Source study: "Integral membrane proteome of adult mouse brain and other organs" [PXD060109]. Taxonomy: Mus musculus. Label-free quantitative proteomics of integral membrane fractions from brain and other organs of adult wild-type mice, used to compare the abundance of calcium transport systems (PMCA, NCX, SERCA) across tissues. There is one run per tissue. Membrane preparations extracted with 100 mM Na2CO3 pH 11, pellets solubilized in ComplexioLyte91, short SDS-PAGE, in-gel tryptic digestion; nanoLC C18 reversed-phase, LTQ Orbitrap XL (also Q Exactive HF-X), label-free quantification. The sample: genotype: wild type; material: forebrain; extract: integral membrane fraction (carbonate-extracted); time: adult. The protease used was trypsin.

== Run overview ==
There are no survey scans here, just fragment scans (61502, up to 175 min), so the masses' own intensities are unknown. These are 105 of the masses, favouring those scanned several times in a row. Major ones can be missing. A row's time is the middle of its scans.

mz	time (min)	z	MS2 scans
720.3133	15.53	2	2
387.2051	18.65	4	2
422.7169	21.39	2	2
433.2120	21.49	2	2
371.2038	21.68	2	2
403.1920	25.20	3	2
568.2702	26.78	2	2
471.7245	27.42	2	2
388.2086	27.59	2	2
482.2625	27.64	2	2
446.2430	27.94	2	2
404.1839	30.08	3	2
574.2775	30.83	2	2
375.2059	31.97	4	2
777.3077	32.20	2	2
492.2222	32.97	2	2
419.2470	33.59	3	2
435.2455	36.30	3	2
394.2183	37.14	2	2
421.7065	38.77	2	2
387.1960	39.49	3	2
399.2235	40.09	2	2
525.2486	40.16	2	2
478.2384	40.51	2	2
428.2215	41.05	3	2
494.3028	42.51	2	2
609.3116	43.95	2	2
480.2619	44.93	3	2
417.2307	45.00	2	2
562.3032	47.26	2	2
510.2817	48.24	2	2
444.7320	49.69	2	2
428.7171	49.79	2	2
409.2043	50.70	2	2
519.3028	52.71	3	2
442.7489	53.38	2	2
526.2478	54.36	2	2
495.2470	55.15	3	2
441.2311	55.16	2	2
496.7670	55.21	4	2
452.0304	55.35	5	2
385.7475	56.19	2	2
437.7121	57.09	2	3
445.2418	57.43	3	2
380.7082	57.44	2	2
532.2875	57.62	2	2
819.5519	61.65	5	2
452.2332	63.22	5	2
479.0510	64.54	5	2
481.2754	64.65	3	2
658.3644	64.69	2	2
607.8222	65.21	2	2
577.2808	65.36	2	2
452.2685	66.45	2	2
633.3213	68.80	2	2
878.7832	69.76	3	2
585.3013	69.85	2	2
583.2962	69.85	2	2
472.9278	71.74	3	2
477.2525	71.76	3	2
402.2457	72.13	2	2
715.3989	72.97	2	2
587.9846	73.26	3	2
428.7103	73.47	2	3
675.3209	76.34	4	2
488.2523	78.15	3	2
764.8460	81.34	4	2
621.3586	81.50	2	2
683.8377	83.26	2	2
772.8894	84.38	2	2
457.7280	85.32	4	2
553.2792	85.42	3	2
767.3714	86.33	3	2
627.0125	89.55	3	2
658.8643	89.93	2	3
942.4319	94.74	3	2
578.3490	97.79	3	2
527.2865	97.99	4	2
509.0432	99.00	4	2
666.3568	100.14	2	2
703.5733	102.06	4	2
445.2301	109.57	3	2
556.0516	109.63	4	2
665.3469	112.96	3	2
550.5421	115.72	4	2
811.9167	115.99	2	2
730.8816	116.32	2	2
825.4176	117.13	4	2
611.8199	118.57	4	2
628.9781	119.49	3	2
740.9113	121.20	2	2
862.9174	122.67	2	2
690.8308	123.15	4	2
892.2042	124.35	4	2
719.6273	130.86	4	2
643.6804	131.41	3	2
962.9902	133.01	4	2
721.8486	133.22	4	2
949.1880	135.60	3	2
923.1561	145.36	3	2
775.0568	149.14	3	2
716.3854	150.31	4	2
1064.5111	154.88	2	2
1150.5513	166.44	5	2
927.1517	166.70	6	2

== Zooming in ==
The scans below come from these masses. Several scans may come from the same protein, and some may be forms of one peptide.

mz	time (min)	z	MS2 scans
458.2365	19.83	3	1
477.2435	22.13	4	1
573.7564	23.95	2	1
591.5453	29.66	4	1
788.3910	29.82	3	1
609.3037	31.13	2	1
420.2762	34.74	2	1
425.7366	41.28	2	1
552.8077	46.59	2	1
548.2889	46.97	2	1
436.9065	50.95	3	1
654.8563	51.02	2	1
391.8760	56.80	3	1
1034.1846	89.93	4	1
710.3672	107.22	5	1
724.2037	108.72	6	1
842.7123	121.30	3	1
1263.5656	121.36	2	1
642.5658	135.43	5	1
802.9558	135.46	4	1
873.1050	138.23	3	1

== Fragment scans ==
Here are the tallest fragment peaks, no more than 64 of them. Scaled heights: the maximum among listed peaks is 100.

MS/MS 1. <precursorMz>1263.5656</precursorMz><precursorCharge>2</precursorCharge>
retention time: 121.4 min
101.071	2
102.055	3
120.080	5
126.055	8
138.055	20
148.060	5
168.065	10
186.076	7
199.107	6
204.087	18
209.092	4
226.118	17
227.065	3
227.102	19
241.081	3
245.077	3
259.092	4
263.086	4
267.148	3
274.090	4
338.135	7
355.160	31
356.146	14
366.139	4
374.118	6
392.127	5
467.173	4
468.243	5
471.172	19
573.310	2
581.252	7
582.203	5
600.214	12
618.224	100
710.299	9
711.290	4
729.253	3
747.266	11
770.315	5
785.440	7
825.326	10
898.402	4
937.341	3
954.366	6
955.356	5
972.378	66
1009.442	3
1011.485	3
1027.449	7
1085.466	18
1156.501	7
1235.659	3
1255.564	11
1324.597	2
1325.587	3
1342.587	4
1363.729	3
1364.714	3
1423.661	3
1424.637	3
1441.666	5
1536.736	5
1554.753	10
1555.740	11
Peak assignments: 101.071 [imm. Q]; 102.055 [imm. E]; 120.080 [imm. F]; 148.060 [y1]; 199.107 [internal EP-CO]; 209.092 [internal EP-H2O]; 226.118 [internal PQ]; 227.102 [internal EP]; 241.081 [internal EE-H2O]; 245.077 [y2-H2O]; 259.092 [internal EE]; 263.086 [y2]; 267.148 [a2]; 338.135 [internal EPE-H2O]; 355.160 [internal PQE]; 356.146 [internal EPE]; 374.118 [y3-H2O]; 392.127 [y3]; 468.243 [internal LPQE]; 471.172 [internal PEED]; 581.252 [internal PQEPE]; 600.214 [y5-H2O]; 618.224 [y5]; 710.299 [internal PQEPEE]; 729.253 [y6-H2O]; 747.266 [y6]; 770.315 [b6]; 898.402 [b7]; 954.366 [y8-H2O]; 955.356 [y8-NH3]; 972.378 [y8]; 1009.442 [b8-H2O]; 1027.449 [b8]; 1085.466 [y9]; 1156.501 [b9]; 1255.564 [b10]; 1324.597 [b11-H2O]; 1342.587 [b11]; 1423.661 [b12-H2O]; 1424.637 [b12-NH3]; 1441.666 [b12]; 1536.736 [b13-H2O]; 1554.753 [b13]
Assignment: FFSDC[Carbamidomethyl]LKEEVSVLPQEPEEDE (firm)
Protein: Inactive dipeptidyl peptidase 10 (Dpp10, Q6NXK7)

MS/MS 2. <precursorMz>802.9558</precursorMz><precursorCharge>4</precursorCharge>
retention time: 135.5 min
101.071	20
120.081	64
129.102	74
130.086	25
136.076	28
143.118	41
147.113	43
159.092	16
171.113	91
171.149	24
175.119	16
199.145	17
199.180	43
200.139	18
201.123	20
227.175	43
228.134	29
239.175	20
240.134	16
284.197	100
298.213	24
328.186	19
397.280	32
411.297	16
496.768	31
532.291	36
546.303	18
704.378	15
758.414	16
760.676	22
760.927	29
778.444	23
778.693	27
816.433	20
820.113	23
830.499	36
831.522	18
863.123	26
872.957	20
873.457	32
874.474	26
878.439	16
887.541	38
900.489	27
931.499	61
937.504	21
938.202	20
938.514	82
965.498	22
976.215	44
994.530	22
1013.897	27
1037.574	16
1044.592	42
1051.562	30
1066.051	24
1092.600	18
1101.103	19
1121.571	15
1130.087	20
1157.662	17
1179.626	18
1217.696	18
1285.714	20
Peak assignments: 101.071 [imm. Q]; 120.081 [imm. F]; 129.102 [y1-H2O]; 130.086 [y1-NH3]; 143.118 [a2]; 147.113 [y1]; 171.113 [b2]; 284.197 [b3]; 298.213 [internal ALL]; 328.186 [internal VLD]; 397.280 [b4]; 411.297 [internal ALLL]; 758.414 [y13++]; 872.957 [y15++]; 873.457 [y15++ isotope]; 874.474 [y7]; 900.489 [y23+++]; 931.499 [y8]; 994.530 [y17++]; 1044.592 [y9]; 1157.662 [y10]; 1285.714 [y11]
Assignment: VALLLLEKEVLDKNDMVQLLGPRPFTEK (good)
Protein: Mitochondrial inner membrane m-AAA protease component AFG3L2 (Afg3l2, Q8JZQ2)

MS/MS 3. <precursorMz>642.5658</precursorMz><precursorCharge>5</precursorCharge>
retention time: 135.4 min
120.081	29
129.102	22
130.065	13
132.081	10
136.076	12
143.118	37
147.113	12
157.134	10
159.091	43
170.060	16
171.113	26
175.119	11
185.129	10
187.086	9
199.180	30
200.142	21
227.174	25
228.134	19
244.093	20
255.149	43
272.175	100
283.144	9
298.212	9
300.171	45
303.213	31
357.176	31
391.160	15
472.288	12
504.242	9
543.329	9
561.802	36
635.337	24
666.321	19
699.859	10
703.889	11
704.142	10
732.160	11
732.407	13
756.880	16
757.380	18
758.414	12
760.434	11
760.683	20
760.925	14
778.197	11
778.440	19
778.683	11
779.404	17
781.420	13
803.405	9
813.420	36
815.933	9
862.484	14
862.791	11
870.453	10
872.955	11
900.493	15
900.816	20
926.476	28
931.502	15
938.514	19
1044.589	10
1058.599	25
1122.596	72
The same neutral mass as scan 2, at another charge and at about the same time. Shared peaks include scan 2's b2, y1, y8, y9, y13++, y15++ and y23+++.
Peak assignments: 120.081 [imm. F]; 129.102 [y1-H2O]; 143.118 [a2]; 147.113 [y1]; 171.113 [b2]; 758.414 [y13++]; 815.933 [y14++]; 862.791 [y22+++]; 872.955 [y15++]; 900.493 [y23+++]; 931.502 [y8]; 1044.589 [y9]
Assignment: VALLLLEKEVLDKNDMVQLLGPRPFTEK (good)
Protein: Mitochondrial inner membrane m-AAA protease component AFG3L2 (Afg3l2, Q8JZQ2)

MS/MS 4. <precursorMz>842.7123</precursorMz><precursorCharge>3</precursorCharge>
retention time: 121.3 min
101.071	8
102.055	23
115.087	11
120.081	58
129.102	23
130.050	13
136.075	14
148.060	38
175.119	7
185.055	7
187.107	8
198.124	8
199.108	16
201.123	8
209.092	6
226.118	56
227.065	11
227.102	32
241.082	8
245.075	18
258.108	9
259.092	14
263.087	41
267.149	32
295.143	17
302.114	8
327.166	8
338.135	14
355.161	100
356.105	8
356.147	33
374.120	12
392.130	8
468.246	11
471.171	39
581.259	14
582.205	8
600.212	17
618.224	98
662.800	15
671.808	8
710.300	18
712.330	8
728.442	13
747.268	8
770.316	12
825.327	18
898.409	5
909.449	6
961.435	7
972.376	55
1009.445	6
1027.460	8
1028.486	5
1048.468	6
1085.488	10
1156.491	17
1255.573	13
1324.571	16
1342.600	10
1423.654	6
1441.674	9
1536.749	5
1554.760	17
The same neutral mass as scan 1, at another charge and at about the same time. The peaks in common include scan 1's b12, b13, y1, y2, y3, y5, y6 and y8.
Peak assignments: 101.071 [imm. Q]; 102.055 [imm. E]; 120.081 [imm. F]; 130.050 [y1-H2O]; 148.060 [y1]; 187.107 [internal VS]; 198.124 [internal PQ-CO]; 199.108 [internal EP-CO]; 209.092 [internal EP-H2O]; 226.118 [internal PQ]; 227.102 [internal EP]; 241.082 [internal EE-H2O]; 245.075 [y2-H2O]; 258.108 [internal QE]; 259.092 [internal EE]; 263.087 [y2]; 267.149 [a2]; 295.143 [b2]; 338.135 [internal EPE-H2O]; 355.161 [internal PQE]; 356.147 [internal EPE]; 374.120 [y3-H2O]; 392.130 [y3]; 468.246 [internal LPQE]; 471.171 [internal PEED]; 581.259 [internal PQEPE]; 600.212 [y5-H2O]; 618.224 [y5]; 662.800 [b11-H2O++]; 671.808 [b11++]; 710.300 [internal PQEPEE]; 712.330 [b12-H2O++]; 747.268 [y6]; 770.316 [b6]; 898.409 [b7]; 972.376 [y8]; 1009.445 [b8-H2O]; 1027.460 [b8]; 1156.491 [b9]; 1255.573 [b10]; 1324.571 [b11-H2O]; 1342.600 [b11]; 1423.654 [b12-H2O]; 1441.674 [b12]; 1536.749 [b13-H2O]; 1554.760 [b13]
Assignment: FFSDC[Carbamidomethyl]LKEEVSVLPQEPEEDE (firm)
Protein: Inactive dipeptidyl peptidase 10 (Dpp10, Q6NXK7)

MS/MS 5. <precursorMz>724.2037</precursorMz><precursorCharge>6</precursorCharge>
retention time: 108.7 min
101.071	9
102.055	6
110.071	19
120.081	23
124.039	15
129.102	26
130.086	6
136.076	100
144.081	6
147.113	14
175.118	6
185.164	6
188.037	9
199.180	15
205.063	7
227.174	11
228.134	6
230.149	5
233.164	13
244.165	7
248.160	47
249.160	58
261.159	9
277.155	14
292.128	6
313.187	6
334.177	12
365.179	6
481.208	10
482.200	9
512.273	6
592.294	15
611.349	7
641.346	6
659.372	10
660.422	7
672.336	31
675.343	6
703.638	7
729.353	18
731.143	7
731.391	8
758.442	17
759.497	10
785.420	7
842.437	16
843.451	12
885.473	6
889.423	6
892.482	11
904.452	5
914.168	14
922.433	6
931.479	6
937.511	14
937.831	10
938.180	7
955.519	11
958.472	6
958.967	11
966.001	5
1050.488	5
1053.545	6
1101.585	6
Peak assignments: 101.071 [imm. Q]; 102.055 [imm. E]; 110.071 [imm. H]; 129.102 [y1-H2O]; 130.086 [y1-NH3]; 136.076 [imm. Y]; 147.113 [y1]; 199.180 [internal LL-CO]; 205.063 [internal GM[Oxidation]]; 227.174 [internal LL]; 228.134 [internal NI]; 230.149 [y2-H2O]; 248.160 [y2]; 249.160 [a2]; 277.155 [b2]; 292.128 [internal YQ]; 313.187 [internal PSK]; 334.177 [b3]; 365.179 [y7++]; 481.208 [b4]; 592.294 [y6]; 729.353 [y7]; 842.437 [y8]; 922.433 [b8]; 937.511 [y26+++]; 955.519 [y9]
Assignment: YLGM[Oxidation]PSKEESTYQASSVLHNIHGLKEENLLIIHGTADTK (good)
Protein: Inactive dipeptidyl peptidase 10 (Dpp10, Q6NXK7)

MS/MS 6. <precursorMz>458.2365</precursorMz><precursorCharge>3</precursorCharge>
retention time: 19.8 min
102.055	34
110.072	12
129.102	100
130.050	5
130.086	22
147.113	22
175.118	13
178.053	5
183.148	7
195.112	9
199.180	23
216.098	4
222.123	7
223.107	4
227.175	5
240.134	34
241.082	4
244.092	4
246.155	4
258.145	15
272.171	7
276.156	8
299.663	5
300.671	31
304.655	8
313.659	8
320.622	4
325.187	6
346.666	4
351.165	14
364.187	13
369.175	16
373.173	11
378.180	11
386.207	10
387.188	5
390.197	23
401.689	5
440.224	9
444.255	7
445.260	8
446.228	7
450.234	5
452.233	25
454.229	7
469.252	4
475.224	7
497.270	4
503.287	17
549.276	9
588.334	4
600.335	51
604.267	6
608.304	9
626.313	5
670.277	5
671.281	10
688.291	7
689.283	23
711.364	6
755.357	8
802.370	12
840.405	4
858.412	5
Peak assignments: 102.055 [a1]; 129.102 [y1-H2O]; 130.086 [y1-NH3]; 147.113 [y1]; 216.098 [internal NE-CO]; 240.134 [b2-H2O]; 244.092 [internal NE]; 258.145 [b2]; 276.156 [y2]; 300.671 [y5++]; 313.659 [b5-H2O++]; 325.187 [internal PLN]; 369.175 [b3-H2O]; 373.173 [y3-NH3]; 378.180 [b6-H2O++]; 387.188 [b3]; 390.197 [y3]; 452.233 [prec-H2O+++]; 454.229 [internal EPLN]; 497.270 [b4-H2O]; 503.287 [y4]; 549.276 [b9++]; 600.335 [y5]; 626.313 [b5-H2O]; 711.364 [y6-H2O]; 755.357 [b6-H2O]; 840.405 [y7-H2O]; 858.412 [y7]
Assignment: EKEKEEPLNEK (firm)
Protein: Mitochondrial inner membrane m-AAA protease component AFG3L2 (Afg3l2, Q8JZQ2)

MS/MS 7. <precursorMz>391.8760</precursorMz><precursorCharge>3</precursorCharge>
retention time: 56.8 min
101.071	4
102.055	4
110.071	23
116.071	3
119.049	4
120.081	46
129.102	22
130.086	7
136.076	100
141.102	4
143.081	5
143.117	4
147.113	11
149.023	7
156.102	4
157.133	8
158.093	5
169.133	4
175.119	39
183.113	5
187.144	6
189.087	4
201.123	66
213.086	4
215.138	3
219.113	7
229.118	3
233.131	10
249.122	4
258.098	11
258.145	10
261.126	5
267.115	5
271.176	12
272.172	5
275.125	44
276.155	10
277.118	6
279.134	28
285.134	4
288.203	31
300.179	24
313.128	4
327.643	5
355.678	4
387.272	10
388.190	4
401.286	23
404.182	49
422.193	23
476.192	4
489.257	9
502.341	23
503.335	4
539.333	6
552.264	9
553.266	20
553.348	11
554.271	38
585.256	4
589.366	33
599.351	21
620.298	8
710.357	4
Peak assignments: 110.071 [imm. H]; 120.081 [imm. F]; 136.076 [imm. Y]; 158.093 [y1-NH3]; 175.119 [y1]; 187.144 [internal TI-CO]; 189.087 [internal ST]; 215.138 [internal TI]; 271.176 [y2-NH3]; 275.125 [b2]; 285.134 [internal HF]; 288.203 [y2]; 327.643 [b5-H2O++]; 401.286 [y3]; 404.182 [b3-H2O]; 422.193 [b3]; 585.256 [b4]; 589.366 [y5]
Assignment: HHFYSTILR (firm)
Protein: Inactive dipeptidyl peptidase 10 (Dpp10, Q6NXK7)

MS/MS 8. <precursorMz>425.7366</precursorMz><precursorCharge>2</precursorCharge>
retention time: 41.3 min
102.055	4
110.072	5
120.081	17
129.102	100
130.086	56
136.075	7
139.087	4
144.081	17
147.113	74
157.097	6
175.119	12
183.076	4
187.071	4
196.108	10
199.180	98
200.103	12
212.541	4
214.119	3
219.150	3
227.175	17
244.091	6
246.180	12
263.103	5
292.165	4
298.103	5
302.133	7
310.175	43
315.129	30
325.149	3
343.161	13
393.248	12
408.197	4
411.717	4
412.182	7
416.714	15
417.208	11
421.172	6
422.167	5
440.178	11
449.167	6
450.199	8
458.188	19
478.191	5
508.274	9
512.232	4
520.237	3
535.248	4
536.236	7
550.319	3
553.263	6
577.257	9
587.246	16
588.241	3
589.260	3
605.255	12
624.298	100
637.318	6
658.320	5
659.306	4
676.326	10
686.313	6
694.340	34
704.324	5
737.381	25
Peak assignments: 129.102 [y1-H2O]; 130.086 [y1-NH3]; 136.075 [imm. Y]; 147.113 [y1]; 199.180 [a2]; 200.103 [internal AQ]; 227.175 [b2]; 244.091 [internal QD]; 292.165 [y2-H2O]; 310.175 [y2]; 315.129 [internal AQD]; 478.191 [internal AQDY]; 535.248 [y4-H2O]; 536.236 [y4-NH3]; 553.263 [y4]; 624.298 [y5]; 737.381 [y6]
Assignment: LIAQDYK (tentative) or LLAQDYK (tentative)
Protein: Golgi apparatus protein 1 (Glg1, Q61543) (or a close relative)

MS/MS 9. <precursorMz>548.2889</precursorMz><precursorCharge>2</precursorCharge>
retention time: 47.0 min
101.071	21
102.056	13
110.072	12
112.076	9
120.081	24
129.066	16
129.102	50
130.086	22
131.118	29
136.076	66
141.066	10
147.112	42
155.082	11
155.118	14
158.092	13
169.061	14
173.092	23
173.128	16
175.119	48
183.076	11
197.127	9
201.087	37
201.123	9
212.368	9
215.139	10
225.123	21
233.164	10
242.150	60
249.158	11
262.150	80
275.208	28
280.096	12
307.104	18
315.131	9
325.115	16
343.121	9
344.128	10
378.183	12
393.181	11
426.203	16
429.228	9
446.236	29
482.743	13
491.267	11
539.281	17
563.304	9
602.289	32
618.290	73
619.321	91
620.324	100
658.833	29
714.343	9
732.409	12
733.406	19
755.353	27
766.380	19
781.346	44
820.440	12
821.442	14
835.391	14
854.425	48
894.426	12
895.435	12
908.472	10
Peak assignments: 101.071 [imm. Q]; 102.056 [imm. E]; 129.102 [y1-H2O]; 130.086 [y1-NH3]; 147.112 [y1]; 225.123 [b2-NH3]; 242.150 [b2]; 275.208 [y2]; 378.183 [y6++]; 393.181 [internal LC[Trioxidation]K]; 426.203 [y3]; 482.743 [y8-H2O++]; 539.281 [y4]; 755.353 [y6]; 854.425 [y7]
Assignment: IQVSELC[Trioxidation]KK (good)
Protein: Golgi apparatus protein 1 (Glg1, Q61543)

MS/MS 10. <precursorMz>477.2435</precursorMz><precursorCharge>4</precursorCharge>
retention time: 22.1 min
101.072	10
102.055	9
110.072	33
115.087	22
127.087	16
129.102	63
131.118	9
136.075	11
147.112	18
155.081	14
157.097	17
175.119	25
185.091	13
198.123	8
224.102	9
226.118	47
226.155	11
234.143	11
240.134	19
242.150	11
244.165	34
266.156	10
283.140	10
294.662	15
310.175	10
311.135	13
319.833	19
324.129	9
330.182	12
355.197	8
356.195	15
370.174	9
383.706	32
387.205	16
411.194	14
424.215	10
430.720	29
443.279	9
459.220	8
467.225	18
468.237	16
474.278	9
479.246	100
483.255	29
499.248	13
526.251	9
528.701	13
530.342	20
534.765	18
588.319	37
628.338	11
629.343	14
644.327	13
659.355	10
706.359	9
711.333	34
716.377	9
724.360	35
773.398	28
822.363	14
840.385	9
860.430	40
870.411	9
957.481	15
Peak assignments: 101.072 [imm. Q]; 102.055 [imm. E]; 127.087 [internal GP-CO]; 155.081 [internal GP]; 157.097 [internal PS-CO]; 175.119 [y1]; 185.091 [internal PS]; 198.123 [internal PQ-CO]; 226.118 [internal PQ]; 240.134 [b2-H2O]; 266.156 [y6++]; 283.140 [internal GPQ]; 294.662 [y7++]; 319.833 [y12+++]; 330.182 [y8++]; 355.197 [b3]; 370.174 [internal QPSG]; 387.205 [y10++]; 430.720 [y11++]; 467.225 [internal PQPSG]; 474.278 [y5]; 479.246 [y12++]; 483.255 [b4]; 534.765 [y13-NH3++]; 588.319 [y7]; 659.355 [y8]; 716.377 [y9]; 724.360 [b7]; 773.398 [y10]; 860.430 [y11]; 957.481 [y12]
Assignment: KEPQPSGPQPSGGAGGGGGKR (firm)
Protein: Mitochondrial inner membrane m-AAA protease component AFG3L2 (Afg3l2, Q8JZQ2)

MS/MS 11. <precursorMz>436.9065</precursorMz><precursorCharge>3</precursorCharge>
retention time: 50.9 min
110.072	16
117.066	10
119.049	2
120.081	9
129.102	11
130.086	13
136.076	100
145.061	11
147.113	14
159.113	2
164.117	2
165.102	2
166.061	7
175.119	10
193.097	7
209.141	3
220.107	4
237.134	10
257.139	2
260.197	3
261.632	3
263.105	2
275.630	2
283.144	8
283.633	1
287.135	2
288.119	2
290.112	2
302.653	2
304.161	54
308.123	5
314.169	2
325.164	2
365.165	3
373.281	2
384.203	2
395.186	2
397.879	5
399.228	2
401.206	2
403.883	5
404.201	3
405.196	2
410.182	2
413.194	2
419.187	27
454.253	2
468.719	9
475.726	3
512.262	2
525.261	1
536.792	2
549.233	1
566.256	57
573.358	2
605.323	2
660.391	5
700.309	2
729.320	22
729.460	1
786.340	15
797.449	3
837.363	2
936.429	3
Peak assignments: 110.072 [imm. H]; 120.081 [imm. F]; 129.102 [y1-H2O]; 130.086 [y1-NH3]; 147.113 [y1]; 209.141 [a2]; 237.134 [b2]; 260.197 [y2]; 288.119 [internal SAE]; 314.169 [internal AEL]; 325.164 [b5++]; 373.281 [y3]; 384.203 [b3]; 399.228 [y7++]; 401.206 [internal SAEL]; 403.883 [y10+++]; 404.201 [b7++]; 413.194 [internal HFQ]; 454.253 [y8-H2O++]; 468.719 [b8++]; 512.262 [b4]; 525.261 [b9++]; 536.792 [y9++]; 573.358 [y5]; 605.323 [y10++]; 660.391 [y6]; 797.449 [y7]; 936.429 [b8]
Assignment: VHFQHSAELIK (firm)
Protein: Inactive dipeptidyl peptidase 10 (Dpp10, Q6NXK7)
Probable second peptide in the scan: SGYFDER, 2+, precursor 437.19. Ions: 145.061 [b2]; 175.119 [y1]; 304.161 [y2]; 308.123 [b3]; 419.187 [y3]; 566.256 [y4]; 729.320 [y5]; 786.340 [y6]

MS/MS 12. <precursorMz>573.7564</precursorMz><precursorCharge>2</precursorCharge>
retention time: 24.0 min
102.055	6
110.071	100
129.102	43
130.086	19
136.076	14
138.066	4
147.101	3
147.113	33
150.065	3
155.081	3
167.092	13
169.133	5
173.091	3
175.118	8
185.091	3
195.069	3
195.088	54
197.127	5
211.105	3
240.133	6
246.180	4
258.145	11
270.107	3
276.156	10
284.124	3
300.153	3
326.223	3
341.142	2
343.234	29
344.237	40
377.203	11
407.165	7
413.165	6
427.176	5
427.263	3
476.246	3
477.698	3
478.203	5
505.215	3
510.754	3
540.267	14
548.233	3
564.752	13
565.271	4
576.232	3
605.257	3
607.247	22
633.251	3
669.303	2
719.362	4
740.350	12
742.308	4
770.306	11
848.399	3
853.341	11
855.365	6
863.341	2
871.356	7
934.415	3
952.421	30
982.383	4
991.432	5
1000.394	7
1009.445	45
Peak assignments: 102.055 [imm. E]; 110.071 [imm. H]; 129.102 [y1-H2O]; 130.086 [y1-NH3]; 136.076 [imm. Y]; 147.113 [y1]; 155.081 [internal GP]; 167.092 [a2]; 195.088 [b2]; 258.145 [y2-H2O]; 270.107 [internal GPD]; 276.156 [y2]; 284.124 [internal PDA]; 341.142 [internal GPDA]; 377.203 [y3]; 407.165 [b4]; 413.165 [internal PDAE]; 427.176 [b8-H2O++]; 478.203 [b5]; 540.267 [y4]; 564.752 [prec-H2O++]; 576.232 [internal PDAEY]; 607.247 [b6]; 669.303 [y5]; 740.350 [y6]; 770.306 [b7]; 853.341 [b8-H2O]; 855.365 [y7]; 871.356 [b8]; 934.415 [y8-H2O]; 952.421 [y8]; 982.383 [b9-H2O]; 991.432 [y9-H2O]; 1000.394 [b9]; 1009.445 [y9]
Assignment: HGPDAEYTEK (firm)
Protein: Ephrin type-B receptor 3 (Ephb3, P54754)

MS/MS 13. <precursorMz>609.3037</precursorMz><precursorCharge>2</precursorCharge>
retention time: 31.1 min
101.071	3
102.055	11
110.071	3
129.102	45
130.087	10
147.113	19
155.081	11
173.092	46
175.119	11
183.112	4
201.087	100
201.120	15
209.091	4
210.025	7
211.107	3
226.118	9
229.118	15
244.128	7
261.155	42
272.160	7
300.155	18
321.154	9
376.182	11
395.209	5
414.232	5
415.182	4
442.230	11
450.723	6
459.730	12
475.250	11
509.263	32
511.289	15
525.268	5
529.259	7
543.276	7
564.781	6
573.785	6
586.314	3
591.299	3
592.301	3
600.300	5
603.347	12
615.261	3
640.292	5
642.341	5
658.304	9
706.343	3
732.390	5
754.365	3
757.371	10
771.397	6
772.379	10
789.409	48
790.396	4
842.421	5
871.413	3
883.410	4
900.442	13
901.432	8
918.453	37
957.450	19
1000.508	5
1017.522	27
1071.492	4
Peak assignments: 101.071 [imm. Q]; 102.055 [a1]; 129.102 [y1-H2O]; 130.087 [y1-NH3]; 147.113 [y1]; 414.232 [a4]; 442.230 [b4]; 529.259 [b5]; 543.276 [y5-NH3]; 600.300 [prec-H2O++]; 640.292 [b6-H2O]; 658.304 [b6]; 757.371 [b7]; 1071.492 [b10]
Assignment: EKSPSEVEGQK (tentative)
Protein: NCK-associated protein 5 (Nckap5, E9QAE1), if the peptide is right

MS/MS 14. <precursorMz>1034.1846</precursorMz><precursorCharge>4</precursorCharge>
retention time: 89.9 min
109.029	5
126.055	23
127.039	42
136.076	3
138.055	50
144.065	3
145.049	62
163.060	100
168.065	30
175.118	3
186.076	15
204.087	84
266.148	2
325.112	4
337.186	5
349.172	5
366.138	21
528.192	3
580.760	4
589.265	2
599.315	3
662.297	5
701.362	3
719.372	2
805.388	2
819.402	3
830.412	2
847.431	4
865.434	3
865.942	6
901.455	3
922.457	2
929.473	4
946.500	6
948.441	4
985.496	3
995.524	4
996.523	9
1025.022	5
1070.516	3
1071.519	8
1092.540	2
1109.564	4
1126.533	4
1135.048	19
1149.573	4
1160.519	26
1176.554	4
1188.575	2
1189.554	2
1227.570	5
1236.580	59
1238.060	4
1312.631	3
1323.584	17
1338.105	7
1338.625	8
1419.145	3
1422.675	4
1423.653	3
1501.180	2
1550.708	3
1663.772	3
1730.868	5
Peak assignments: 136.076 [imm. Y]; 138.055 [oxonium HexNAc fragment]; 144.065 [oxonium HexNAc fragment]; 168.065 [oxonium HexNAc-2H2O]; 186.076 [oxonium HexNAc-H2O]; 204.087 [oxonium HexNAc]; 349.172 [y3]; 366.138 [oxonium HexHexNAc]; 528.192 [oxonium Hex2HexNAc]; 580.760 [y10++]; 589.265 [b6-NH3]; 599.315 [y5]; 662.297 [y11++]; 701.362 [b7-H2O]; 719.372 [b7]; 819.402 [y7]; 830.412 [b8-NH3]; 847.431 [b8]; 929.473 [b9-NH3]; 946.500 [b9]; 948.441 [y8]; 1092.540 [b10-NH3]; 1109.564 [b10]; 1135.048 [Y0++]; 1160.519 [y10]; 1236.580 [Y1++]; 1323.584 [y11]; 1419.145 [Y3++]; 1550.708 [y13]
Assignment: AGVN[Glycan:HexNAc2Hex9]YTLQVYPDEGYHISDK (good)
Protein: Inactive dipeptidyl peptidase 10 (Dpp10, Q6NXK7)

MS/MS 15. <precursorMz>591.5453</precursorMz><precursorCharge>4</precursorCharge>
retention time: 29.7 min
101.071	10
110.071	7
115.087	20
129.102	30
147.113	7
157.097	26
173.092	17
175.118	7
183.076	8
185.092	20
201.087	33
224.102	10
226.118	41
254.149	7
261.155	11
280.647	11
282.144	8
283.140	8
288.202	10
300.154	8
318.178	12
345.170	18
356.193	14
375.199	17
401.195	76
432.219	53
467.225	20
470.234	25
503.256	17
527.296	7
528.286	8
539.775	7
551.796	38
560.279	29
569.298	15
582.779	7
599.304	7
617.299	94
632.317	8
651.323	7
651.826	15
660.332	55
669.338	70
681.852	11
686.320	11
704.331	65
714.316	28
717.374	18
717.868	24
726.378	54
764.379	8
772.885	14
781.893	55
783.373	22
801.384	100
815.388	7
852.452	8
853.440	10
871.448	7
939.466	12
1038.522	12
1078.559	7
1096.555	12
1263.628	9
Peak assignments: 101.071 [imm. Q]; 129.102 [y1-H2O]; 147.113 [y1]; 157.097 [internal VG]; 173.092 [a2]; 183.076 [b2-H2O]; 185.092 [internal PS]; 201.087 [b2]; 226.118 [internal PQ]; 261.155 [y3]; 282.144 [b3-H2O]; 283.140 [internal GPQ]; 300.154 [b3]; 318.178 [y4]; 375.199 [y5]; 401.195 [y11++]; 432.219 [y6]; 467.225 [internal PQPSG]; 503.256 [y7]; 539.775 [b10-H2O++]; 560.279 [y8]; 617.299 [y9]; 632.317 [b12-NH3++]; 660.332 [b13-H2O++]; 669.338 [b13++]; 686.320 [y10-H2O]; 704.331 [y10]; 717.868 [b14++]; 772.885 [b15-H2O++]; 781.893 [b15++]; 783.373 [y11-H2O]; 801.384 [y11]; 853.440 [b8-H2O]; 871.448 [b8]; 939.466 [y21++]; 1078.559 [b10-H2O]; 1096.555 [b10]; 1263.628 [b12-NH3]
Assignment: EAVGEKKEPQPSGPQPSGGAGGGGGK (firm)
Protein: Mitochondrial inner membrane m-AAA protease component AFG3L2 (Afg3l2, Q8JZQ2)

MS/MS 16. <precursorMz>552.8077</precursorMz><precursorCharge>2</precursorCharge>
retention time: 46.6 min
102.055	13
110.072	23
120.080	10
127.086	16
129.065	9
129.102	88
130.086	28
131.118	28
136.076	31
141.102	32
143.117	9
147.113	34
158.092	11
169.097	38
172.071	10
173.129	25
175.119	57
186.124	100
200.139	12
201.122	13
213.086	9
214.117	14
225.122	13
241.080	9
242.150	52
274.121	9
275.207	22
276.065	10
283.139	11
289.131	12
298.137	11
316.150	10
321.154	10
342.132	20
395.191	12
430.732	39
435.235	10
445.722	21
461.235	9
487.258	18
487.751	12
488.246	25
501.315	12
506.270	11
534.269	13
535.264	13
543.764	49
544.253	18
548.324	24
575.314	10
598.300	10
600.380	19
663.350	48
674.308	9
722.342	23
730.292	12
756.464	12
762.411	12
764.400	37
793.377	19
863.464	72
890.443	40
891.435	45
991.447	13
Against scan 9, the neutral mass is about 9.04 Da heavier. Shared peaks include that scan's b2, y1 and y2. Moved by the same mass: scan 9's y3 to 435.235, y4 to 548.324, y6 to 764.400, y7 to 863.464.
Peak assignments: 102.055 [imm. E]; 129.102 [y1-H2O]; 130.086 [y1-NH3]; 147.113 [y1]; 225.122 [b2-NH3]; 242.150 [b2]; 275.207 [y2]; 316.150 [internal VSE]; 435.235 [y3]; 487.258 [y8-H2O++]; 487.751 [y8-NH3++]; 548.324 [y4]; 764.400 [y6]; 863.464 [y7]
Assignment: IQVSELC[Carbamidomethyl]KK (firm)
Protein: Golgi apparatus protein 1 (Glg1, Q61543)

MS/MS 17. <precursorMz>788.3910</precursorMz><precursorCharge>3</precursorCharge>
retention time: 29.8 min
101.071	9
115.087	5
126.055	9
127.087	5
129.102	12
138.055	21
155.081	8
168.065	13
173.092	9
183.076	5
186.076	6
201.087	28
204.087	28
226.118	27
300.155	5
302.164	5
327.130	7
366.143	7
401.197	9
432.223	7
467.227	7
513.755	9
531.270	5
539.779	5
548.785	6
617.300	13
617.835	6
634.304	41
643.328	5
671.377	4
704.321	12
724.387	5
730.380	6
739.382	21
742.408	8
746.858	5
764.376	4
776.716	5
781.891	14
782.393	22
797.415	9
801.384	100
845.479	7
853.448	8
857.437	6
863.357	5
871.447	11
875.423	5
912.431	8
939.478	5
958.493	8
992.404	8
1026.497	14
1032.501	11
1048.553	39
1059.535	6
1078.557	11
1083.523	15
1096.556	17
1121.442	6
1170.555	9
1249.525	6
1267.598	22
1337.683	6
Same neutral mass as scan 15, at another charge and at about the same time. Shared peaks include that scan's b10, b15++, y6, y9, y10, y11, y11++ and y21++.
Peak assignments: 101.071 [imm. Q]; 127.087 [internal GP-CO]; 129.102 [y1-H2O]; 155.081 [internal GP]; 173.092 [a2]; 183.076 [b2-H2O]; 201.087 [b2]; 226.118 [internal PQ]; 300.155 [b3]; 401.197 [y11++]; 432.223 [y6]; 467.227 [internal PQPSG]; 513.755 [y13++]; 539.779 [b10-H2O++]; 548.785 [b10++]; 617.300 [y9]; 634.304 [y16++]; 704.321 [y10]; 724.387 [b7-H2O]; 742.408 [b7]; 746.858 [y18++]; 781.891 [b15++]; 782.393 [prec-H2O+++]; 801.384 [y11]; 853.448 [b8-H2O]; 871.447 [b8]; 875.423 [y20++]; 912.431 [y12-NH3]; 939.478 [y21++]; 1026.497 [y13]; 1032.501 [y23++]; 1078.557 [b10-H2O]; 1083.523 [y14]; 1096.556 [b10]; 1170.555 [y15]; 1267.598 [y16]; 1337.683 [b13]
Assignment: EAVGEKKEPQPSGPQPSGGAGGGGGK (firm)
Protein: Mitochondrial inner membrane m-AAA protease component AFG3L2 (Afg3l2, Q8JZQ2)

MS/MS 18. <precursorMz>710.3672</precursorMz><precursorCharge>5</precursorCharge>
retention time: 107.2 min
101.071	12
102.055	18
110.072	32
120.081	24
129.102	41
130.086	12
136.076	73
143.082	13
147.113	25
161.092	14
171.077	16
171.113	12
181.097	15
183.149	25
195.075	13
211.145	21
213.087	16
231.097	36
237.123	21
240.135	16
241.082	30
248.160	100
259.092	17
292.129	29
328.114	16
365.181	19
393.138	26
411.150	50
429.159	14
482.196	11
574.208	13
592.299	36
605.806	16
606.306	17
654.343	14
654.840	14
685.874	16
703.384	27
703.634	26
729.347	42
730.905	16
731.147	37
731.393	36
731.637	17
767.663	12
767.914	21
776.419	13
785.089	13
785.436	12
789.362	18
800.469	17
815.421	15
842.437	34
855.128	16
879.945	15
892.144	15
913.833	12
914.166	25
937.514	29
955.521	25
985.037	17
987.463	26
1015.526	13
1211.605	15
Compared with scan 5, the neutral mass is about 792.38 Da lighter. Recurring here: that scan's y1, y2, y6, y7, y7++, y8, y9 and y26+++.
Peak assignments: 101.071 [imm. Q]; 102.055 [a1]; 110.072 [imm. H]; 129.102 [y1-H2O]; 130.086 [y1-NH3]; 136.076 [imm. Y]; 147.113 [y1]; 171.113 [internal GL]; 231.097 [a2]; 241.082 [b2-H2O]; 248.160 [y2]; 259.092 [b2]; 292.129 [internal YQ]; 328.114 [b3-H2O]; 365.181 [y7++]; 429.159 [b4-H2O]; 592.299 [y6]; 729.347 [y7]; 785.089 [y21+++]; 842.437 [y8]; 913.833 [y25+++]; 914.166 [y25+++ isotope]; 937.514 [y26+++]; 955.521 [y9]
Assignment: EESTYQASSVLHNIHGLKEENLLIIHGTADTK (good)
Protein: Inactive dipeptidyl peptidase 10 (Dpp10, Q6NXK7)

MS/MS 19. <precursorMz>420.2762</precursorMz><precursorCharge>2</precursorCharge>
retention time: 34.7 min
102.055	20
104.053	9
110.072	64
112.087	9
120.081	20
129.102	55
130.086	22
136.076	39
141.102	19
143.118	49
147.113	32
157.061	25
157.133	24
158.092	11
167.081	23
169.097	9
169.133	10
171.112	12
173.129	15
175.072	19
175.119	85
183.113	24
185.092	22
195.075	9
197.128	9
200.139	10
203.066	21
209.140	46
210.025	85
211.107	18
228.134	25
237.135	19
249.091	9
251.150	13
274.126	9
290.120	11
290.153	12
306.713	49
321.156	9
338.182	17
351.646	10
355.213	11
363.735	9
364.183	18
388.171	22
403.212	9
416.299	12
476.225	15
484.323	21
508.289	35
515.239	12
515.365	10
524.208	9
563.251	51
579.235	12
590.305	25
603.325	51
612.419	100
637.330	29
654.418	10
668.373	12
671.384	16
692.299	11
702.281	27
Peak assignments: 112.087 [imm. R-NH3]; 129.102 [y1-H2O]; 130.086 [y1-NH3]; 147.113 [y1]; 200.139 [a2]; 211.107 [b2-NH3]; 228.134 [b2]; 306.713 [y5++]; 363.735 [y6++]; 416.299 [y3]; 515.365 [y4]; 612.419 [y5]
Assignment: LNPVLRK (good)
Protein: Golgi apparatus protein 1 (Glg1, Q61543)

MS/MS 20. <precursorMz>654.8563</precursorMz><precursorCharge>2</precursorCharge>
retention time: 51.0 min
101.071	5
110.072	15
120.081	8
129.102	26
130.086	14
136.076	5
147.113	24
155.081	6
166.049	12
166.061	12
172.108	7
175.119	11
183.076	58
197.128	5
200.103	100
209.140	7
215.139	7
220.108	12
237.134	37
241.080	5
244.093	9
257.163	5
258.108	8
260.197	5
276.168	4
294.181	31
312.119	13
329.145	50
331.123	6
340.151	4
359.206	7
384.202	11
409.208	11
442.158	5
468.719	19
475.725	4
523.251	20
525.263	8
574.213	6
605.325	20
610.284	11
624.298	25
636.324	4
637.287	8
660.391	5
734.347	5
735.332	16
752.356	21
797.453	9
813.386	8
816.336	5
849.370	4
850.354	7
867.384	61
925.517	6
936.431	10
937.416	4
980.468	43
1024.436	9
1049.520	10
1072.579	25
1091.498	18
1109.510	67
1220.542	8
The same neutral mass as scan 11, in a different charge state and at about the same time. The peaks in common include scan 11's b8, b8++, b9++, y1, y2, y6, y7 and y10++.
Peak assignments: 101.071 [imm. Q]; 110.072 [imm. H]; 120.081 [imm. F]; 129.102 [y1-H2O]; 130.086 [y1-NH3]; 147.113 [y1]; 209.140 [a2]; 237.134 [b2]; 260.197 [y2]; 384.202 [b3]; 468.719 [b8++]; 525.263 [b9++]; 605.325 [y10++]; 660.391 [y6]; 797.453 [y7]; 925.517 [y8]; 936.431 [b8]; 1049.520 [b9]; 1072.579 [y9]
Assignment: VHFQHSAELIK (firm)
Protein: Inactive dipeptidyl peptidase 10 (Dpp10, Q6NXK7)
Probable second peptide in the scan: AQEIDQTNDFK, 2+, precursor 654.81. Ions: 200.103 [b2]; 294.181 [y2]; 329.145 [b3]; 409.208 [y3]; 523.251 [y4]; 624.298 [y5]; 752.356 [y6]; 867.384 [y7]; 980.468 [y8]; 1109.510 [y9]

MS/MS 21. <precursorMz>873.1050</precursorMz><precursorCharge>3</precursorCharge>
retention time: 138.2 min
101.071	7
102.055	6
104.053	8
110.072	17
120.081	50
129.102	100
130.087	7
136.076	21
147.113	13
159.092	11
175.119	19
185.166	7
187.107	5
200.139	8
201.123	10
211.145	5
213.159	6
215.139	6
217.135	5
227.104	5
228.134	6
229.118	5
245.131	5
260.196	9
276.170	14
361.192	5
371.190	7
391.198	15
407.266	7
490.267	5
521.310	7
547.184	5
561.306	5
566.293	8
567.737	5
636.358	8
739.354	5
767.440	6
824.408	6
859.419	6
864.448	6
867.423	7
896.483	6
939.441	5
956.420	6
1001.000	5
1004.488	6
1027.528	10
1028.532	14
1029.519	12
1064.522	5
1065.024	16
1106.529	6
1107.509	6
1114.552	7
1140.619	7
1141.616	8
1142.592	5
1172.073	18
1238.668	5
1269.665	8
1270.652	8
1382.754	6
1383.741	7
Peak assignments: 102.055 [imm. E]; 104.053 [imm. M]; 120.081 [imm. F]; 129.102 [y1-H2O]; 130.087 [y1-NH3]; 147.113 [y1]; 228.134 [internal VAG]; 260.196 [y2]; 276.170 [b2]; 391.198 [b3]; 407.266 [y3]; 490.267 [b4]; 521.310 [y4]; 561.306 [b5]; 739.354 [b13++]; 767.440 [y6]; 867.423 [prec-NH3+++]; 896.483 [y7]; 1027.528 [y8]; 1064.522 [y18++]; 1140.619 [y9]; 1141.616 [y9 isotope]; 1269.665 [y10]; 1382.754 [y11]
Assignment: FKDVAGC[Carbamidomethyl]EEAKLEIMEFVNFLK (firm)
Protein: Mitochondrial inner membrane m-AAA protease component AFG3L2 (Afg3l2, Q8JZQ2)

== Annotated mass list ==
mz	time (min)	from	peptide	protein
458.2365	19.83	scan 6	EKEKEEPLNEK	Afg3l2
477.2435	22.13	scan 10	KEPQPSGPQPSGGAGGGGGKR	Afg3l2
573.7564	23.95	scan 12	HGPDAEYTEK	Ephb3
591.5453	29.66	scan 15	EAVGEKKEPQPSGPQPSGGAGGGGGK	Afg3l2
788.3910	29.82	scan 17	EAVGEKKEPQPSGPQPSGGAGGGGGK	Afg3l2
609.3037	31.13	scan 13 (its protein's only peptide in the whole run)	EKSPSEVEGQK (only a guess)	Nckap5, if the peptide is right (rests on one peptide)
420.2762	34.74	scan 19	LNPVLRK	Glg1
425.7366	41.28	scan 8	LIAQDYK (I or L uncertain)	Glg1 (or a close relative)
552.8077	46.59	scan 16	IQVSELC[Carbamidomethyl]KK	Glg1
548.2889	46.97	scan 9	IQVSELC[Trioxidation]KK	Glg1
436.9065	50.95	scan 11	VHFQHSAELIK	Dpp10
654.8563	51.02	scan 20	VHFQHSAELIK	Dpp10
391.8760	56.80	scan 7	HHFYSTILR	Dpp10
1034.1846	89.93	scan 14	AGVN[Glycan:HexNAc2Hex9]YTLQVYPDEGYHISDK	Dpp10
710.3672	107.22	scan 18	EESTYQASSVLHNIHGLKEENLLIIHGTADTK	Dpp10
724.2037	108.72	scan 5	YLGM[Oxidation]PSKEESTYQASSVLHNIHGLKEENLLIIHGTADTK	Dpp10
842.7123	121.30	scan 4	FFSDC[Carbamidomethyl]LKEEVSVLPQEPEEDE	Dpp10
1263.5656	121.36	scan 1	FFSDC[Carbamidomethyl]LKEEVSVLPQEPEEDE	Dpp10
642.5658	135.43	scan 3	VALLLLEKEVLDKNDMVQLLGPRPFTEK	Afg3l2
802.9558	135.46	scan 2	VALLLLEKEVLDKNDMVQLLGPRPFTEK	Afg3l2
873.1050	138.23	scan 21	FKDVAGC[Carbamidomethyl]EEAKLEIMEFVNFLK	Afg3l2

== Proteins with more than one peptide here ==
- Scans 1, 4, 5, 7, 11, 14, 18 and 20: 6 peptides of Inactive dipeptidyl peptidase 10 (Dpp10, Q6NXK7). These scans cover residues 692-741, 746-765 and 768-797 of its 797 residues.
- Scans 2, 3, 6, 10, 15, 17 and 21: 5 peptides of Mitochondrial inner membrane m-AAA protease component AFG3L2 (Afg3l2, Q8JZQ2). These scans cover residues 91-117, 306-327, 725-752 and 789-799 of its 802 residues.
- Scans 8, 9, 16 and 19: 3 peptides of Golgi apparatus protein 1 (Glg1, Q61543). These scans cover residues 281-289, 357-363 and 930-936 of its 1175 residues. 1 of the peptides could also come from a close relative.